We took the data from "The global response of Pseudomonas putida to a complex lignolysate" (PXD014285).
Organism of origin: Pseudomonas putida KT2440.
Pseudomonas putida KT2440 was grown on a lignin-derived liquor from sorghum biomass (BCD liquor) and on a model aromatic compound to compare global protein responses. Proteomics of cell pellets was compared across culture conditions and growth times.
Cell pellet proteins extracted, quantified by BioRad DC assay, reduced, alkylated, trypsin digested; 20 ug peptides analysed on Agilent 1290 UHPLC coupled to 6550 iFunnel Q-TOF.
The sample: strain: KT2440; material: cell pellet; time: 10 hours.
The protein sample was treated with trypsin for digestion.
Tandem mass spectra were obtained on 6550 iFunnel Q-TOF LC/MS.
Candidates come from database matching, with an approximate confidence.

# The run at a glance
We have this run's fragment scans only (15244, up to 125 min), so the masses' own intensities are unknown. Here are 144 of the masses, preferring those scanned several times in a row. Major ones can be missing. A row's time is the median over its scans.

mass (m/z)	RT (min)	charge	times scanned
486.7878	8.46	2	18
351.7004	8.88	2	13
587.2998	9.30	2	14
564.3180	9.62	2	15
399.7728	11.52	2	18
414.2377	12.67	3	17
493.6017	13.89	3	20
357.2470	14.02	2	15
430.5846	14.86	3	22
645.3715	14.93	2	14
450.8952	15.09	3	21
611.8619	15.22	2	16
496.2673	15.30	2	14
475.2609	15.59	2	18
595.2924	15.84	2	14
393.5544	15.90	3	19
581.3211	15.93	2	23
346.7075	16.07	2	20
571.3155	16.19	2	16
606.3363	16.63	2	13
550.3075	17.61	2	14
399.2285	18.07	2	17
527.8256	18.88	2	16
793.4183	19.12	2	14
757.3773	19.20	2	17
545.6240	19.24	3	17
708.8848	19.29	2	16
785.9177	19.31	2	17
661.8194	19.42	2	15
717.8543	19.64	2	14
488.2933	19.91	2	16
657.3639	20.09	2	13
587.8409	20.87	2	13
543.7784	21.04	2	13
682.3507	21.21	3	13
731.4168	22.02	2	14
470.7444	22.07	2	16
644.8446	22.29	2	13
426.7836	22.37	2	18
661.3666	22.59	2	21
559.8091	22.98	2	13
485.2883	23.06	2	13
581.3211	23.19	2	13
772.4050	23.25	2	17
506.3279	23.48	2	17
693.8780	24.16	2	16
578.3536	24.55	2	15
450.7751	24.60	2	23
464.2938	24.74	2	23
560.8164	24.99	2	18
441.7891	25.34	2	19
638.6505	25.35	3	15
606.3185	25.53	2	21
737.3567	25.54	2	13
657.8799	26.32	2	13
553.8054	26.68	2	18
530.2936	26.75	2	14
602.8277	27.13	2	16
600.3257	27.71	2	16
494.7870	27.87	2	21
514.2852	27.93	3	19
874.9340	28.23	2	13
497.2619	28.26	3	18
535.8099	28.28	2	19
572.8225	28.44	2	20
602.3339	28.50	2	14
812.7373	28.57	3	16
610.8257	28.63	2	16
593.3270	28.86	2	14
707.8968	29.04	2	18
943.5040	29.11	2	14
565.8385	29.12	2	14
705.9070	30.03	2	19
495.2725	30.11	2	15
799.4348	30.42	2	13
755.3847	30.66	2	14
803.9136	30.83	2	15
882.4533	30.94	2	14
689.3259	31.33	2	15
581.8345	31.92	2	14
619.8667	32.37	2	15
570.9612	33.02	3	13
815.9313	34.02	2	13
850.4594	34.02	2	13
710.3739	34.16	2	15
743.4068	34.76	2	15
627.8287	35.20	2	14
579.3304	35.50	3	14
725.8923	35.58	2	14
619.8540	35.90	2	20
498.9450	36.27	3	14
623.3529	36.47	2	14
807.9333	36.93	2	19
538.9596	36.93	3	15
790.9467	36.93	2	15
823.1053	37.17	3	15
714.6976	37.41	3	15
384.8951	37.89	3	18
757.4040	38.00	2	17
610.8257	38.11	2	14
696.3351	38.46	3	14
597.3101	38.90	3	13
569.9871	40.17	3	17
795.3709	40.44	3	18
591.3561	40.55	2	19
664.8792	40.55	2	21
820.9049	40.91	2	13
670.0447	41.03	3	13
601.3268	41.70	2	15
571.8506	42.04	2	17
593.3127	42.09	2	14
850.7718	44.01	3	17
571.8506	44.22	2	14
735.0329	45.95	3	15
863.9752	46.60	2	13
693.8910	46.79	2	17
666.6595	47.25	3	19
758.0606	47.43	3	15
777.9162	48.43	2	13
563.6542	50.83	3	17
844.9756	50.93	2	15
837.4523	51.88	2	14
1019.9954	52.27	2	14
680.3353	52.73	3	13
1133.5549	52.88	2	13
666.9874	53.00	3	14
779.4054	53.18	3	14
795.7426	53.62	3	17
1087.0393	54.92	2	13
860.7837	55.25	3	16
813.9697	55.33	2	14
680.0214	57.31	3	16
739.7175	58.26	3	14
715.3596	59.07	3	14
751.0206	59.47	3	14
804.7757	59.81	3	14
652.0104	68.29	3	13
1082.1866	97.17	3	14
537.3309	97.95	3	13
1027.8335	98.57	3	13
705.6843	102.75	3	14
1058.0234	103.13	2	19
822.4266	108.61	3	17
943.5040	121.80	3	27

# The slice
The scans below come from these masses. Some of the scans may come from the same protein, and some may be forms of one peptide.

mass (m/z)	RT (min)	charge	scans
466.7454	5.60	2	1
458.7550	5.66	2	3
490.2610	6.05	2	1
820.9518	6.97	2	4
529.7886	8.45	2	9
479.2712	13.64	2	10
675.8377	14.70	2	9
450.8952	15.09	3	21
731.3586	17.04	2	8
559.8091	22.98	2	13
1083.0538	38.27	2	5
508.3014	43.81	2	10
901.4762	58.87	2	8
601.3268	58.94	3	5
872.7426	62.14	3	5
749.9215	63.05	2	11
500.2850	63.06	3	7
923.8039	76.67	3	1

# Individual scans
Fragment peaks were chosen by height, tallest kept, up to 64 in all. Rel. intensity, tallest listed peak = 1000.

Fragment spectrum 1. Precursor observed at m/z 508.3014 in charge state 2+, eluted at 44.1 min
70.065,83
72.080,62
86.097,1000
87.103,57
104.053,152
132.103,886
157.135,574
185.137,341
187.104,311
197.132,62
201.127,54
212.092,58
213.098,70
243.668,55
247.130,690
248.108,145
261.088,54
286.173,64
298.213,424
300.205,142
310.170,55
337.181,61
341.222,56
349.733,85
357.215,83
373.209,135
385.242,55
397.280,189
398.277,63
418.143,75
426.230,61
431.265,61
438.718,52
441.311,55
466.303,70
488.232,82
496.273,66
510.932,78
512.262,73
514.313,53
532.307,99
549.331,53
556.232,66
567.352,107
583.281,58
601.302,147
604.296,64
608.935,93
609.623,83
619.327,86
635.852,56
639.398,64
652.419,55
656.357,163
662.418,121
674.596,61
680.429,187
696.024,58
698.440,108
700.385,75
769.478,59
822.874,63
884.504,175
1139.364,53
Peak labels: 72.080 (immonium V); 86.097 (immonium L/I); 132.103 (y(1)); 157.135 (a(2)); 247.130 (y(2)); 286.173 (TLA internal); 298.213 (b(3)); 373.209 (STLA internal); 397.280 (b(4)); 466.303 (b(5)-H2O); 532.307 (y(5)); 567.352 (b(6)-H2O); 619.327 (y(6)); 680.429 (b(7)-H2O); 698.440 (b(7)); 700.385 (y(7)-H2O); 769.478 (b(8)); 884.504 (b(9))
Putative peptide: AILVSTLADL (confident)

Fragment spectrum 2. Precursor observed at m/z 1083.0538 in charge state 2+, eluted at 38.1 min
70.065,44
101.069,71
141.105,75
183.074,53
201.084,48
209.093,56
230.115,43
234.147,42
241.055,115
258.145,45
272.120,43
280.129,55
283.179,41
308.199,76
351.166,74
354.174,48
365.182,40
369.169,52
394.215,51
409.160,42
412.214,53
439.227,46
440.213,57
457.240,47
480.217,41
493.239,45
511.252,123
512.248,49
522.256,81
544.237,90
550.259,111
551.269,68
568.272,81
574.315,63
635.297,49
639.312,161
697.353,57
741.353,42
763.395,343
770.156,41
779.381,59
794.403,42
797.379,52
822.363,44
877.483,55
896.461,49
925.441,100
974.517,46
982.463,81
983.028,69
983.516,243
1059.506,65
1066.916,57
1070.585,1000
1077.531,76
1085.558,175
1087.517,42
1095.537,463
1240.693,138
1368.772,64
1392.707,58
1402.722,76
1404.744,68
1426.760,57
Peak labels: 70.065 (immonium P); 183.074 (b(2)-H2O); 201.084 (b(2)); 230.115 (GAT internal); 234.147 (y(2)); 280.129 (b(3)-H2O); 308.199 (IPP internal); 351.166 (b(4)-H2O); 439.227 (PAAAGA internal); 440.213 (b(5)); 493.239 (b(6)-H2O); 511.252 (b(6)); 550.259 (b(7)-H2O); 568.272 (b(7)); 639.312 (b(8)); 763.395 (y(7)); 779.381 (b(10)-H2O); 797.379 (b(10)); 925.441 (b(12)); 974.517 (y(22)-NH3++); 982.463 (b(13)); 983.028 (y(22)++); 1070.585 (y(10)); 1077.531 (b(14)-H2O); 1095.537 (b(14)); 1240.693 (y(12)); 1368.772 (y(14)); 1402.722 (b(17))
Putative peptide: EAPAAAGATGGAGIPPIPAVDFSK (probable)

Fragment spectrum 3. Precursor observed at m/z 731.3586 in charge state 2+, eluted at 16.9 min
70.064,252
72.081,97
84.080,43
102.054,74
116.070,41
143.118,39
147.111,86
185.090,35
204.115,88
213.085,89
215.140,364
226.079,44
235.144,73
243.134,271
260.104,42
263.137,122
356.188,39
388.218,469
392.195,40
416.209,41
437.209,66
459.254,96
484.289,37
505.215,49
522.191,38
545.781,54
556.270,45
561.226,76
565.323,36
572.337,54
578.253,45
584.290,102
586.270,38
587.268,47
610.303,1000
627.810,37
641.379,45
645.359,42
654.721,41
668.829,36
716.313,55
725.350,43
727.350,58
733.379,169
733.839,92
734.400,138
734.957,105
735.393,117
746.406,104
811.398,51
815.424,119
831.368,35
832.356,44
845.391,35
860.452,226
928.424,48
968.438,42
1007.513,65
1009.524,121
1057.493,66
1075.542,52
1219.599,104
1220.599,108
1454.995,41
Peak labels: 70.064 (immonium P); 84.080 (immonium K-NH3); 102.054 (a(1)); 147.111 (y(1)); 185.090 (PS internal); 213.085 (PD internal); 215.140 (a(2)); 243.134 (b(2)); 388.218 (y(4)); 437.209 (b(4)-H2O); 459.254 (y(5)); 561.226 (PDFNS internal); 572.337 (y(6)); 610.303 (y(12)++); 716.313 (b(6)); 746.406 (y(8)); 860.452 (y(9)); 1007.513 (y(10)); 1057.493 (b(10)-NH3); 1219.599 (y(12)); 1220.599 (y(12) 13C)
Putative peptide: ELPDFNSSLAPSGK (confident)

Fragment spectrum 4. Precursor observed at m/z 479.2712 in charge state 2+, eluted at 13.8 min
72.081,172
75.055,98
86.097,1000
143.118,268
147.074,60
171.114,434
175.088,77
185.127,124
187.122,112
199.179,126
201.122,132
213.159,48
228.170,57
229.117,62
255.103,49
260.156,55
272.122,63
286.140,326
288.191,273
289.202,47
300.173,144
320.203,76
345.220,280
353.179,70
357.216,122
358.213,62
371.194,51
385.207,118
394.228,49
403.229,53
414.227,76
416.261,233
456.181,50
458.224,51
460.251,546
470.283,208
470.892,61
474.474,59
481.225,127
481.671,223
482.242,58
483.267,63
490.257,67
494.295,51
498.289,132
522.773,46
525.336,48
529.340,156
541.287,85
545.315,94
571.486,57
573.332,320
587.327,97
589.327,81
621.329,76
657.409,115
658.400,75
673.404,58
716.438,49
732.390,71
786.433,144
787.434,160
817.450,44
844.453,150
Peak labels: 72.081 (immonium V); 86.097 (immonium L/I); 143.118 (a(2)); 171.114 (b(2)); 201.122 (DI-CO internal); 213.159 (VL internal); 229.117 (DI internal); 272.122 (GDV internal); 286.140 (b(3)); 357.216 (a(4)); 385.207 (b(4)); 403.229 (y(3)); 460.251 (y(4)); 498.289 (b(5)); 573.332 (y(5)); 787.434 (y(7)); 844.453 (y(8))
Putative peptide: LGDVLGDIR (confident)

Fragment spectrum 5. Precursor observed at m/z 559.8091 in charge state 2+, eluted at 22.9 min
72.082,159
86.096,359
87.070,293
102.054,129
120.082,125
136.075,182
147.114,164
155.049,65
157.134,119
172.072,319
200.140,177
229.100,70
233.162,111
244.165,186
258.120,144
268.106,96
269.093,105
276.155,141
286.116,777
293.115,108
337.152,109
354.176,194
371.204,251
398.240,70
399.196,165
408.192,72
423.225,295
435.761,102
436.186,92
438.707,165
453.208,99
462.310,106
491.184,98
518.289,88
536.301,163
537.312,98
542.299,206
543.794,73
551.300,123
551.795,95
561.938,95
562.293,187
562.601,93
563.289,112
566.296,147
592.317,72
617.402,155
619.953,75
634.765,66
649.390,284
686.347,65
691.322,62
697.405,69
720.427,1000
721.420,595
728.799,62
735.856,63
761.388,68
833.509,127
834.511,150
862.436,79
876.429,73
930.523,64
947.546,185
Peak labels: 86.096 (immonium L/I); 102.054 (immonium E); 120.082 (immonium F); 147.114 (y(1)); 172.072 (b(2)); 258.120 (a(3)); 268.106 (b(3)-H2O); 276.155 (y(2)); 286.116 (b(3)); 371.204 (a(4)); 399.196 (b(4)); 423.225 (y(3)); 453.208 (b(5)-NH3); 518.289 (y(4)-H2O); 536.301 (y(4)); 551.300 (precursor-NH3++); 566.296 (b(6)-NH3); 649.390 (y(5)); 720.427 (y(6)); 833.509 (y(7)); 930.523 (y(8)-NH3); 947.546 (y(8))
Putative peptide: GNNIALIFEK (confident)

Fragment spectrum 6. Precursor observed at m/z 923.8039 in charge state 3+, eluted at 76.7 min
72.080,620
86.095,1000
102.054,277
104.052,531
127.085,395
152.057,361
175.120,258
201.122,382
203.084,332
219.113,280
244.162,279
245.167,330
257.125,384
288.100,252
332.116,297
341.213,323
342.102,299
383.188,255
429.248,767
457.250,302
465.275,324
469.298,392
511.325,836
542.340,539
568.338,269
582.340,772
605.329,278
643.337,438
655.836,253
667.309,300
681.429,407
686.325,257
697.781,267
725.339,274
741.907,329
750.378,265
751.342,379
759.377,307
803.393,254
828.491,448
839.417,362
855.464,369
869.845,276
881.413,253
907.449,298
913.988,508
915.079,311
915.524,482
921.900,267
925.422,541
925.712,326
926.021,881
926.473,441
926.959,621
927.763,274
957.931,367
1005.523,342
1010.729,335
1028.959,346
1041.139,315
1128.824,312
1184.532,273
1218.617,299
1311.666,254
Peak labels: 72.080 (immonium V); 86.095 (immonium L/I); 102.054 (immonium E); 104.052 (immonium M); 203.084 (b(2)); 244.162 (y(2)); 341.213 (y(7)++); 429.248 (b(4)); 511.325 (y(5)); 542.340 (b(5)); 681.429 (y(7)); 828.491 (y(8)); 855.464 (b(8)); 915.524 (y(9)); 1218.617 (y(12))
Putative peptide: AMLLLGQQPDELLEGMDSFVAPVAPK (probable)

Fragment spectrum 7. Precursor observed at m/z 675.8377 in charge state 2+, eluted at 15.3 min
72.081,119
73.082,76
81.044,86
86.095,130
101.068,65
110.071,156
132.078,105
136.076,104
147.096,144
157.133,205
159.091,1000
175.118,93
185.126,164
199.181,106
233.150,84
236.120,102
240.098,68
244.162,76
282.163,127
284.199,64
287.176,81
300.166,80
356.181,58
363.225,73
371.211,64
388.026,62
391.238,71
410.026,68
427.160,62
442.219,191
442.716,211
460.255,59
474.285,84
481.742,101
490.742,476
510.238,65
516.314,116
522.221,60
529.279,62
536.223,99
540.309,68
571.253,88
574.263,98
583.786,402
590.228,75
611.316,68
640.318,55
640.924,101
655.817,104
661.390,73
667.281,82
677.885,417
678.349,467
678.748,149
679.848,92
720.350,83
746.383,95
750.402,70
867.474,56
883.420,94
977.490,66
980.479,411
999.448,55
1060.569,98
Peak labels: 72.081 (immonium V); 86.095 (immonium L/I); 110.071 (immonium H); 157.133 (a(2)); 159.091 (immonium W); 175.118 (y(1)); 185.126 (b(2)); 371.211 (b(3)); 442.219 (y(7)++); 442.716 (y(7)++ 13C); 481.742 (y(8)-H2O++); 490.742 (y(8)++); 516.314 (y(4)); 536.223 (WPHD internal); 583.786 (y(9)++); 640.318 (y(10)++); 720.350 (b(6)); 746.383 (y(6)); 883.420 (y(7)); 980.479 (y(8))
Putative peptide: ALWPHDDLVER (confident)

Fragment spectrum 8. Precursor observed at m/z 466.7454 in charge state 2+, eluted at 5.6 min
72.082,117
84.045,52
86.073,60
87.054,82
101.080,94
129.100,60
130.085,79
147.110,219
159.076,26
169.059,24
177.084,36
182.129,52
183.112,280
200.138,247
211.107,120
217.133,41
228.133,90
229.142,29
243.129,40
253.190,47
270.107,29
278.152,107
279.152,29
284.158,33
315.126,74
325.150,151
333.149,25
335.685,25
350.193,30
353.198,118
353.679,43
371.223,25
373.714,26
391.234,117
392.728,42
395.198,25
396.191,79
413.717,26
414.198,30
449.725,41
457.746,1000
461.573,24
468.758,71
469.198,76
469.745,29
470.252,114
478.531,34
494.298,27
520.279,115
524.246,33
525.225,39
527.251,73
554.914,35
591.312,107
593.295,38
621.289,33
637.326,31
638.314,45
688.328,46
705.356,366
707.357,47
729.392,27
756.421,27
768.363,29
Peak labels: 72.082 (immonium V); 84.045 (immonium E-H2O); 87.054 (immonium N); 129.100 (y(1)-H2O); 130.085 (y(1)-NH3); 147.110 (y(1)); 200.138 (a(2)); 211.107 (b(2)-NH3); 228.133 (b(2)); 278.152 (y(2)); 315.126 (NAE internal); 325.150 (b(3)-NH3); 391.234 (y(3)); 395.198 (b(4)-H2O); 414.198 (VNAE internal); 520.279 (y(4)); 524.246 (b(5)-H2O); 525.225 (b(5)-NH3); 591.312 (y(5)); 637.326 (b(6)-H2O); 638.314 (b(6)-NH3); 688.328 (y(6)-NH3); 705.356 (y(6)); 768.363 (b(7)-H2O)
Putative peptide: QVNAELMK (confident)

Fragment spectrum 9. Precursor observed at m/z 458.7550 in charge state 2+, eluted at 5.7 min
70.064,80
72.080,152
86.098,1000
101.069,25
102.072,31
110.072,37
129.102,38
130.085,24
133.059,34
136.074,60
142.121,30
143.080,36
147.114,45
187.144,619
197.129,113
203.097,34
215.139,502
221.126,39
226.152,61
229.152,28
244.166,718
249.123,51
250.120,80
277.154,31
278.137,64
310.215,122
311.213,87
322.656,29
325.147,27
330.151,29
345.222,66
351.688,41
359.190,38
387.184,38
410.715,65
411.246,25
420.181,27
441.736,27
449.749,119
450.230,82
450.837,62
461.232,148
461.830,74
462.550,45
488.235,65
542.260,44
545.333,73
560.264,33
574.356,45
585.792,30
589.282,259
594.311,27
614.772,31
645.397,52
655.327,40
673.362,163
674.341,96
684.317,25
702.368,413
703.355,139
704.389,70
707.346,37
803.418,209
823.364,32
Peak labels: 70.064 (immonium P); 86.098 (immonium L/I); 129.102 (y(1)-H2O); 130.085 (y(1)-NH3); 147.114 (y(1)); 187.144 (a(2)); 197.129 (b(2)-H2O); 215.139 (b(2)); 244.166 (y(2)); 310.215 (b(3)-H2O); 351.688 (y(6)++); 359.190 (y(3)); 449.749 (precursor-H2O++); 488.235 (y(4)); 589.282 (y(5)); 655.327 (b(6)-H2O); 702.368 (y(6)); 803.418 (y(7))
Putative peptide: ITLTEDPK (possible); else LTLTEDPK (possible)

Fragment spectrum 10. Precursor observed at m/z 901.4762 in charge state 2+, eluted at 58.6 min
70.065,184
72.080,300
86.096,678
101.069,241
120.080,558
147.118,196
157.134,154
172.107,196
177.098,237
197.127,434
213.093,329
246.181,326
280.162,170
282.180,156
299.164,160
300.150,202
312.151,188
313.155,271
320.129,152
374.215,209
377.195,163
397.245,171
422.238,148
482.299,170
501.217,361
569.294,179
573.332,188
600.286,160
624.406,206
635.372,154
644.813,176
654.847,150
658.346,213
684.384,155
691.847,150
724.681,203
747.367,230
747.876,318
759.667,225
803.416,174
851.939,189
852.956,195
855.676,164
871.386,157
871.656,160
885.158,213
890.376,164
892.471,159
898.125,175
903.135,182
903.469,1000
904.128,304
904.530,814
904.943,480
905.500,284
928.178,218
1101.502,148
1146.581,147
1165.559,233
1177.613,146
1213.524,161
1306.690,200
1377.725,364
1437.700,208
Peak labels: 70.065 (immonium P); 72.080 (immonium V); 86.096 (immonium L/I); 120.080 (immonium F); 197.127 (b(2)); 246.181 (y(2)); 312.151 (b(3)); 569.294 (b(6)); 635.372 (y(5)); 803.416 (y(15)++); 851.939 (y(16)++); 892.471 (precursor-H2O++); 1377.725 (y(13))
Putative peptide: VPDIGSGEGEIIELFVK (probable)

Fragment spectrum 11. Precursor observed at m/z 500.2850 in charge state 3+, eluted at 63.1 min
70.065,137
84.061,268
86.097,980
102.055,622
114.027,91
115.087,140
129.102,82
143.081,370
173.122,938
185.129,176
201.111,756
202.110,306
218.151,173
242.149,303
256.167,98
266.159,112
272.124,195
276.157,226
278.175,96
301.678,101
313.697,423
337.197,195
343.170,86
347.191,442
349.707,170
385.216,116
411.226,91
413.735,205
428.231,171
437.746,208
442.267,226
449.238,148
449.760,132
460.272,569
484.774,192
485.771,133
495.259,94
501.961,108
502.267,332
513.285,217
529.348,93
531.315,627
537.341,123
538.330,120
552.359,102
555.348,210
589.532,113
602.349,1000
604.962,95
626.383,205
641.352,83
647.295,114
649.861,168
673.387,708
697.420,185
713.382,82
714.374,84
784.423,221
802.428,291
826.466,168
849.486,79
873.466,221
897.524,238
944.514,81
Peak labels: 86.097 (immonium L/I); 102.055 (immonium E); 115.087 (AA-CO internal); 129.102 (y(1)-H2O); 143.081 (AA internal); 185.129 (LA internal); 242.149 (LQ internal); 256.167 (LAA internal); 266.159 (y(5)++); 272.124 (AAE internal); 276.157 (y(2)); 301.678 (y(6)++); 337.197 (y(7)++); 347.191 (y(3)); 428.231 (y(9)-H2O++); 442.267 (b(4)); 460.272 (y(4)); 531.315 (y(5)); 537.341 (b(5)-H2O); 538.330 (b(5)-NH3); 555.348 (b(5)); 602.349 (y(6)); 626.383 (b(6)); 641.352 (y(13)-NH3++); 649.861 (y(13)++); 673.387 (y(7)); 697.420 (b(7)); 784.423 (y(8)-H2O); 802.428 (y(8)); 826.466 (b(8)); 873.466 (y(9)); 944.514 (y(10))
Putative peptide: SLLQLAAEAAALAEK (confident)

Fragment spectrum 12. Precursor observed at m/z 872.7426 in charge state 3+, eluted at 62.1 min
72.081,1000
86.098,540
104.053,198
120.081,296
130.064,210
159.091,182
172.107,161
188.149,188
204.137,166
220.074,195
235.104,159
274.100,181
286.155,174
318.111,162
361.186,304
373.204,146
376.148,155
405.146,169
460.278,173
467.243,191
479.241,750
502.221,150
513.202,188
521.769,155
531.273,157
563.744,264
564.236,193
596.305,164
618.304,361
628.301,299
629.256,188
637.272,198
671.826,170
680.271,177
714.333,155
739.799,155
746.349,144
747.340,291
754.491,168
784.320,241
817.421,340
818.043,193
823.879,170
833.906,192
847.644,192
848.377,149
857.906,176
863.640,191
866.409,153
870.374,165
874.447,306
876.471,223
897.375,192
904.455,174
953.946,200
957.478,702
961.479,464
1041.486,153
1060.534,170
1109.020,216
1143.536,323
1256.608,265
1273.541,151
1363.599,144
Peak labels: 72.081 (immonium V); 86.098 (immonium L/I); 104.053 (immonium M); 120.081 (immonium F); 159.091 (immonium W); 286.155 (y(2)-H2O); 318.111 (MGE internal); 361.186 (y(3)); 479.241 (y(8)++); 618.304 (y(5)); 628.301 (b(11)++); 671.826 (b(12)++); 747.340 (y(6)); 823.879 (y(14)++); 957.478 (y(8)); 1041.486 (y(18)-NH3++); 1143.536 (y(10))
Putative peptide: GVDFVHTDVWVSMGEPIEAWGER (probable)

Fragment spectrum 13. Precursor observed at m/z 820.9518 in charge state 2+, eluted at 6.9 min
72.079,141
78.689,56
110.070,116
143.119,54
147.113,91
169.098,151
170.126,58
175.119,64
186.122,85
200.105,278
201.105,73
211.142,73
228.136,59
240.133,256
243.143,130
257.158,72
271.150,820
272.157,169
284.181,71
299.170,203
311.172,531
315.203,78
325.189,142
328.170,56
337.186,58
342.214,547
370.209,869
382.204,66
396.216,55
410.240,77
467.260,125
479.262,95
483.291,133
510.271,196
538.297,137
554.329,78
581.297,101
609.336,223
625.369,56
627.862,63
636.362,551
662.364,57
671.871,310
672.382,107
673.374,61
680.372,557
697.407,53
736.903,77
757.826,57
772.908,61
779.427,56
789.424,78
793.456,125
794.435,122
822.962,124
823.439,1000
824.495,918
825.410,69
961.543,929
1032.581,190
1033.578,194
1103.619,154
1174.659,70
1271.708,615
Peak labels: 72.079 (immonium V); 143.119 (a(2)); 147.113 (y(1)); 169.098 (AP internal); 200.105 (AGA internal); 228.136 (b(3)); 240.133 (AAP internal); 299.170 (b(4)); 311.172 (AAPA internal); 315.203 (y(3)); 337.186 (APAP internal); 342.214 (a(5)); 370.209 (b(5)); 467.260 (b(6)); 479.262 (PAAAPA internal); 483.291 (y(5)); 538.297 (b(7)); 554.329 (y(6)); 609.336 (b(8)); 625.369 (y(7)); 636.362 (y(15)++); 662.364 (b(9)-H2O); 671.871 (y(16)++); 680.372 (b(9)); 793.456 (y(9)); 961.543 (y(11)); 1032.581 (y(12)); 1033.578 (y(12) 13C); 1103.619 (y(13)); 1174.659 (y(14)); 1271.708 (y(15))
Putative peptide: VAGAAPAAAPAPAAAPAPAK (confident)

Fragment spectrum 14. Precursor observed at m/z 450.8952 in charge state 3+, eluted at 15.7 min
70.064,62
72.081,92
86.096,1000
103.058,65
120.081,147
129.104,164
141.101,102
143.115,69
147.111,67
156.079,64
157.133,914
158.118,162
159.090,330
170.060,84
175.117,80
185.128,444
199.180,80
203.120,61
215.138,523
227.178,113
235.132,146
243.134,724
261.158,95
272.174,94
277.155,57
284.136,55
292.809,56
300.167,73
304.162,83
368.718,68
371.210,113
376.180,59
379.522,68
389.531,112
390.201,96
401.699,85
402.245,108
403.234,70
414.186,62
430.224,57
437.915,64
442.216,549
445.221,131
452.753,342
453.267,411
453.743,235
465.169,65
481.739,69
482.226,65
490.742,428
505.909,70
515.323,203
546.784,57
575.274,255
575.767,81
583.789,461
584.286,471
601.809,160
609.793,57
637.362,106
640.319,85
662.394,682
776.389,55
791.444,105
Same neutral mass as scan 7, in a different charge state and at about the same time. Recurring here: scan 7's b(2), b(3), y(1), y(7)++, y(8)++, y(9)++ and y(10)++.
Peak labels: 70.064 (immonium P); 72.081 (immonium V); 86.096 (immonium L/I); 157.133 (a(2)); 159.090 (immonium W); 175.117 (y(1)); 185.128 (b(2)); 304.162 (y(2)); 371.210 (b(3)); 403.234 (y(3)); 442.216 (y(7)++); 445.221 (precursor-NH3+++); 465.169 (PHDD internal); 481.739 (y(8)-H2O++); 482.226 (y(8)-NH3++); 490.742 (y(8)++); 575.274 (y(9)-NH3++); 583.789 (y(9)++); 584.286 (y(9)++ 13C); 640.319 (y(10)++)
Putative peptide: ALWPHDDLVER (confident)

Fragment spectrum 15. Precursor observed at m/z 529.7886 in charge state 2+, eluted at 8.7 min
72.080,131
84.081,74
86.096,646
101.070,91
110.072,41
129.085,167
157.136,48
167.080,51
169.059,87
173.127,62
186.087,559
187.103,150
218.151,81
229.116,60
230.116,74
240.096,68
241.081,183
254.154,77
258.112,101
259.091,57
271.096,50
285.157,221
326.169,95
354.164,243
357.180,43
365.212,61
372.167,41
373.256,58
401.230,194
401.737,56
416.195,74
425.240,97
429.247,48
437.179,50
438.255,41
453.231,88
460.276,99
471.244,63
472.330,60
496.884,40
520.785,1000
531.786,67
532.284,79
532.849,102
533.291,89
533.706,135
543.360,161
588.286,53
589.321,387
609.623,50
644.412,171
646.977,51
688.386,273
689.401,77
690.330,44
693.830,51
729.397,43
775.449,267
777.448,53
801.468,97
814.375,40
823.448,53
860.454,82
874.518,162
Peak labels: 72.080 (immonium V); 84.081 (immonium K-NH3); 86.096 (immonium L/I); 101.070 (a(1)); 218.151 (y(2)); 229.116 (VE internal); 230.116 (a(2)); 240.096 (b(2)-H2O); 241.081 (b(2)-NH3); 258.112 (b(2)); 259.091 (EE internal); 354.164 (b(3)-NH3); 453.231 (b(4)-NH3); 460.276 (y(4)); 471.244 (EIVE internal); 520.785 (precursor-H2O++); 589.321 (y(5)); 688.386 (y(6)); 801.468 (y(7))
Putative peptide: QEIVEELAK (confident)
Apparently also in the isolation window: GQVMTAVVVR/2 at m/z 530.29, with 186.087 (b(2)); 285.157 (b(3)); 373.256 (y(3)); 416.195 (b(4)); 543.360 (y(5)); 644.412 (y(6)); 775.449 (y(7)); 874.518 (y(8))

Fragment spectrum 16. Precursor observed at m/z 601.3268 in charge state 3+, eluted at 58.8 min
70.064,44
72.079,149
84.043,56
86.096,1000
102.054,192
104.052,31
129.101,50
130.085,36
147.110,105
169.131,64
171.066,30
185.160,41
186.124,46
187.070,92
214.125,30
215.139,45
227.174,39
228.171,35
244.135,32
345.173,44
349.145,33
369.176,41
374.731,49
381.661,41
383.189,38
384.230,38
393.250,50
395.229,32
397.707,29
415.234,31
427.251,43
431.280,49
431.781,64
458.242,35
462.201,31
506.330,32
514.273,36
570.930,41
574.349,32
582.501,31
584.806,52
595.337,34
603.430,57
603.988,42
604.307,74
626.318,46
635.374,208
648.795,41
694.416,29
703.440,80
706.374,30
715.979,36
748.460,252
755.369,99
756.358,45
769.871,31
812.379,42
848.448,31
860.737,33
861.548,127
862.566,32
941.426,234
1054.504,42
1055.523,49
Peak labels: 70.064 (immonium P); 72.079 (immonium V); 84.043 (immonium E-H2O); 86.096 (immonium L/I); 102.054 (immonium E); 129.101 (y(1)-H2O); 130.085 (y(1)-NH3); 147.110 (y(1)); 169.131 (a(2)); 187.070 (GE internal); 227.174 (II internal); 228.171 (y(2)-H2O); 374.731 (y(6)++); 393.250 (y(3)); 431.280 (y(7)++); 506.330 (y(4)); 626.318 (b(7)); 635.374 (y(5)); 748.460 (y(6)); 755.369 (b(8)); 812.379 (b(9)); 861.548 (y(7)); 941.426 (b(10)); 1054.504 (b(11))
Putative peptide: VPDIGSGEGEIIELFVK (probable)

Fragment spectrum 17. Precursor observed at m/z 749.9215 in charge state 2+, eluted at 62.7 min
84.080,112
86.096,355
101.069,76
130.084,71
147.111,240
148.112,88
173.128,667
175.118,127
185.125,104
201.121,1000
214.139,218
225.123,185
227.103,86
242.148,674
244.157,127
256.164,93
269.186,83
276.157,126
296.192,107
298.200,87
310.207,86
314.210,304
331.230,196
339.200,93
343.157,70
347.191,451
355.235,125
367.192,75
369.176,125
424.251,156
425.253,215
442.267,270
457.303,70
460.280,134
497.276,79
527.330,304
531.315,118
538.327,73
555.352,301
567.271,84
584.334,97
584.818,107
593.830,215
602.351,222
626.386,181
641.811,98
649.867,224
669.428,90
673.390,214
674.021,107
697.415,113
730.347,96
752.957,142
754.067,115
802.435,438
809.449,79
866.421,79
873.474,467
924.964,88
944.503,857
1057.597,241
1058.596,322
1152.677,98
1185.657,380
The same neutral mass as scan 11, in a different charge state and at about the same time. Shared peaks include that scan's y(4), y(5), y(6), y(7), y(8), y(9), y(10) and y(13)++.
Peak labels: 84.080 (immonium K-NH3); 86.096 (immonium L/I); 130.084 (y(1)-NH3); 147.111 (y(1)); 173.128 (a(2)); 201.121 (b(2)); 242.148 (LQ internal); 256.164 (LAA internal); 276.157 (y(2)); 296.192 (b(3)-H2O); 314.210 (b(3)); 347.191 (y(3)); 355.235 (LLQ internal); 424.251 (b(4)-H2O); 442.267 (b(4)); 460.280 (y(4)); 531.315 (y(5)); 538.327 (b(5)-NH3); 555.352 (b(5)); 584.334 (y(6)-H2O); 584.818 (y(12)-NH3++); 602.351 (y(6)); 626.386 (b(6)); 649.867 (y(13)++); 669.428 (a(7)); 673.390 (y(7)); 697.415 (b(7)); 802.435 (y(8)); 809.449 (b(8)-NH3); 873.474 (y(9)); 944.503 (y(10)); 1057.597 (y(11)); 1152.677 (b(12)); 1185.657 (y(12))
Putative peptide: SLLQLAAEAAALAEK (confident)

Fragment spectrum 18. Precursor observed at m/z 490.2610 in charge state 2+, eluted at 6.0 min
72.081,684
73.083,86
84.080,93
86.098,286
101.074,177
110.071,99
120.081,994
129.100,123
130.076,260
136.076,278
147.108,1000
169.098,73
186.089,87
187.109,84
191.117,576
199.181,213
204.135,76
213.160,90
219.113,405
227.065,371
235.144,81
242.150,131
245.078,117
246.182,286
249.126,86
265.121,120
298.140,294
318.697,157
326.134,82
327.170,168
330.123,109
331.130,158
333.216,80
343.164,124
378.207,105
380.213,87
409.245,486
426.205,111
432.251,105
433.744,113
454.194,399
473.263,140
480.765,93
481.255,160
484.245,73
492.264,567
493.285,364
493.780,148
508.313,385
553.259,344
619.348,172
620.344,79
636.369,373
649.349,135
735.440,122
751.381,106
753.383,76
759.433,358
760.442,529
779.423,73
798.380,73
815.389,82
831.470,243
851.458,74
Peak labels: 72.081 (immonium V); 73.083 (immonium V 13C); 84.080 (immonium K-NH3); 136.076 (immonium Y); 227.065 (b(2)-H2O); 245.078 (b(2)); 246.182 (y(2)); 326.134 (b(3)-H2O); 343.164 (DVQ internal); 409.245 (y(3)); 454.194 (b(4)-H2O); 481.255 (precursor-H2O++); 508.313 (y(4)); 553.259 (b(5)-H2O); 619.348 (y(5)-NH3); 636.369 (y(5)); 735.440 (y(6)); 815.389 (b(7)-H2O)
Putative peptide: EDVQVYVK (probable)

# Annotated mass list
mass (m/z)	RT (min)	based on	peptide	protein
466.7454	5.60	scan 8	QVNAELMK	arcB
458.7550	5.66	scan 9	ITLTEDPK (I or L uncertain)	arcB
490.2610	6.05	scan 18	EDVQVYVK	aceF
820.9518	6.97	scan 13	VAGAAPAAAPAPAAAPAPAK	aceF
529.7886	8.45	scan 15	QEIVEELAK	arcB
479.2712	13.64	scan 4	LGDVLGDIR	aceF
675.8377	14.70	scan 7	ALWPHDDLVER	arcB
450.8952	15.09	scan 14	ALWPHDDLVER	arcB
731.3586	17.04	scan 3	ELPDFNSSLAPSGK	aceF
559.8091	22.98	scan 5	GNNIALIFEK	arcB
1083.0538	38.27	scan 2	EAPAAAGATGGAGIPPIPAVDFSK	aceF
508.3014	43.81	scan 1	AILVSTLADL	arcB
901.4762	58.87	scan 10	VPDIGSGEGEIIELFVK	aceF
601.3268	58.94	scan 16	VPDIGSGEGEIIELFVK	aceF
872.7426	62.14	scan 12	GVDFVHTDVWVSMGEPIEAWGER	arcB
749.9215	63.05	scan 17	SLLQLAAEAAALAEK	aceF
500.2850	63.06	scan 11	SLLQLAAEAAALAEK	aceF
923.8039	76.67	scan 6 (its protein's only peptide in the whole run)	AMLLLGQQPDELLEGMDSFVAPVAPK	Cytokinin riboside 5'-monophosphate phosphoribohydrolase (Q88DF4) (rests on one peptide)

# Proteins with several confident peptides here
- Scans 1, 5, 7, 8, 9, 12, 14 and 15: 7 peptides of Ornithine carbamoyltransferase, catabolic (arcB, Q88P53). These scans cover residues 46-55, 112-120, 191-201, 213-220, 225-247, 255-262 and 327-336 of its 336 residues.
- Scans 2, 3, 4, 10, 11, 13, 16, 17 and 18: 7 peptides of Acetyltransferase component of pyruvate dehydrogenase complex (aceF, Q88QZ6). These scans cover residues 7-23, 192-211, 276-283, 291-314, 389-402, 434-448 and 534-542 of its 546 residues.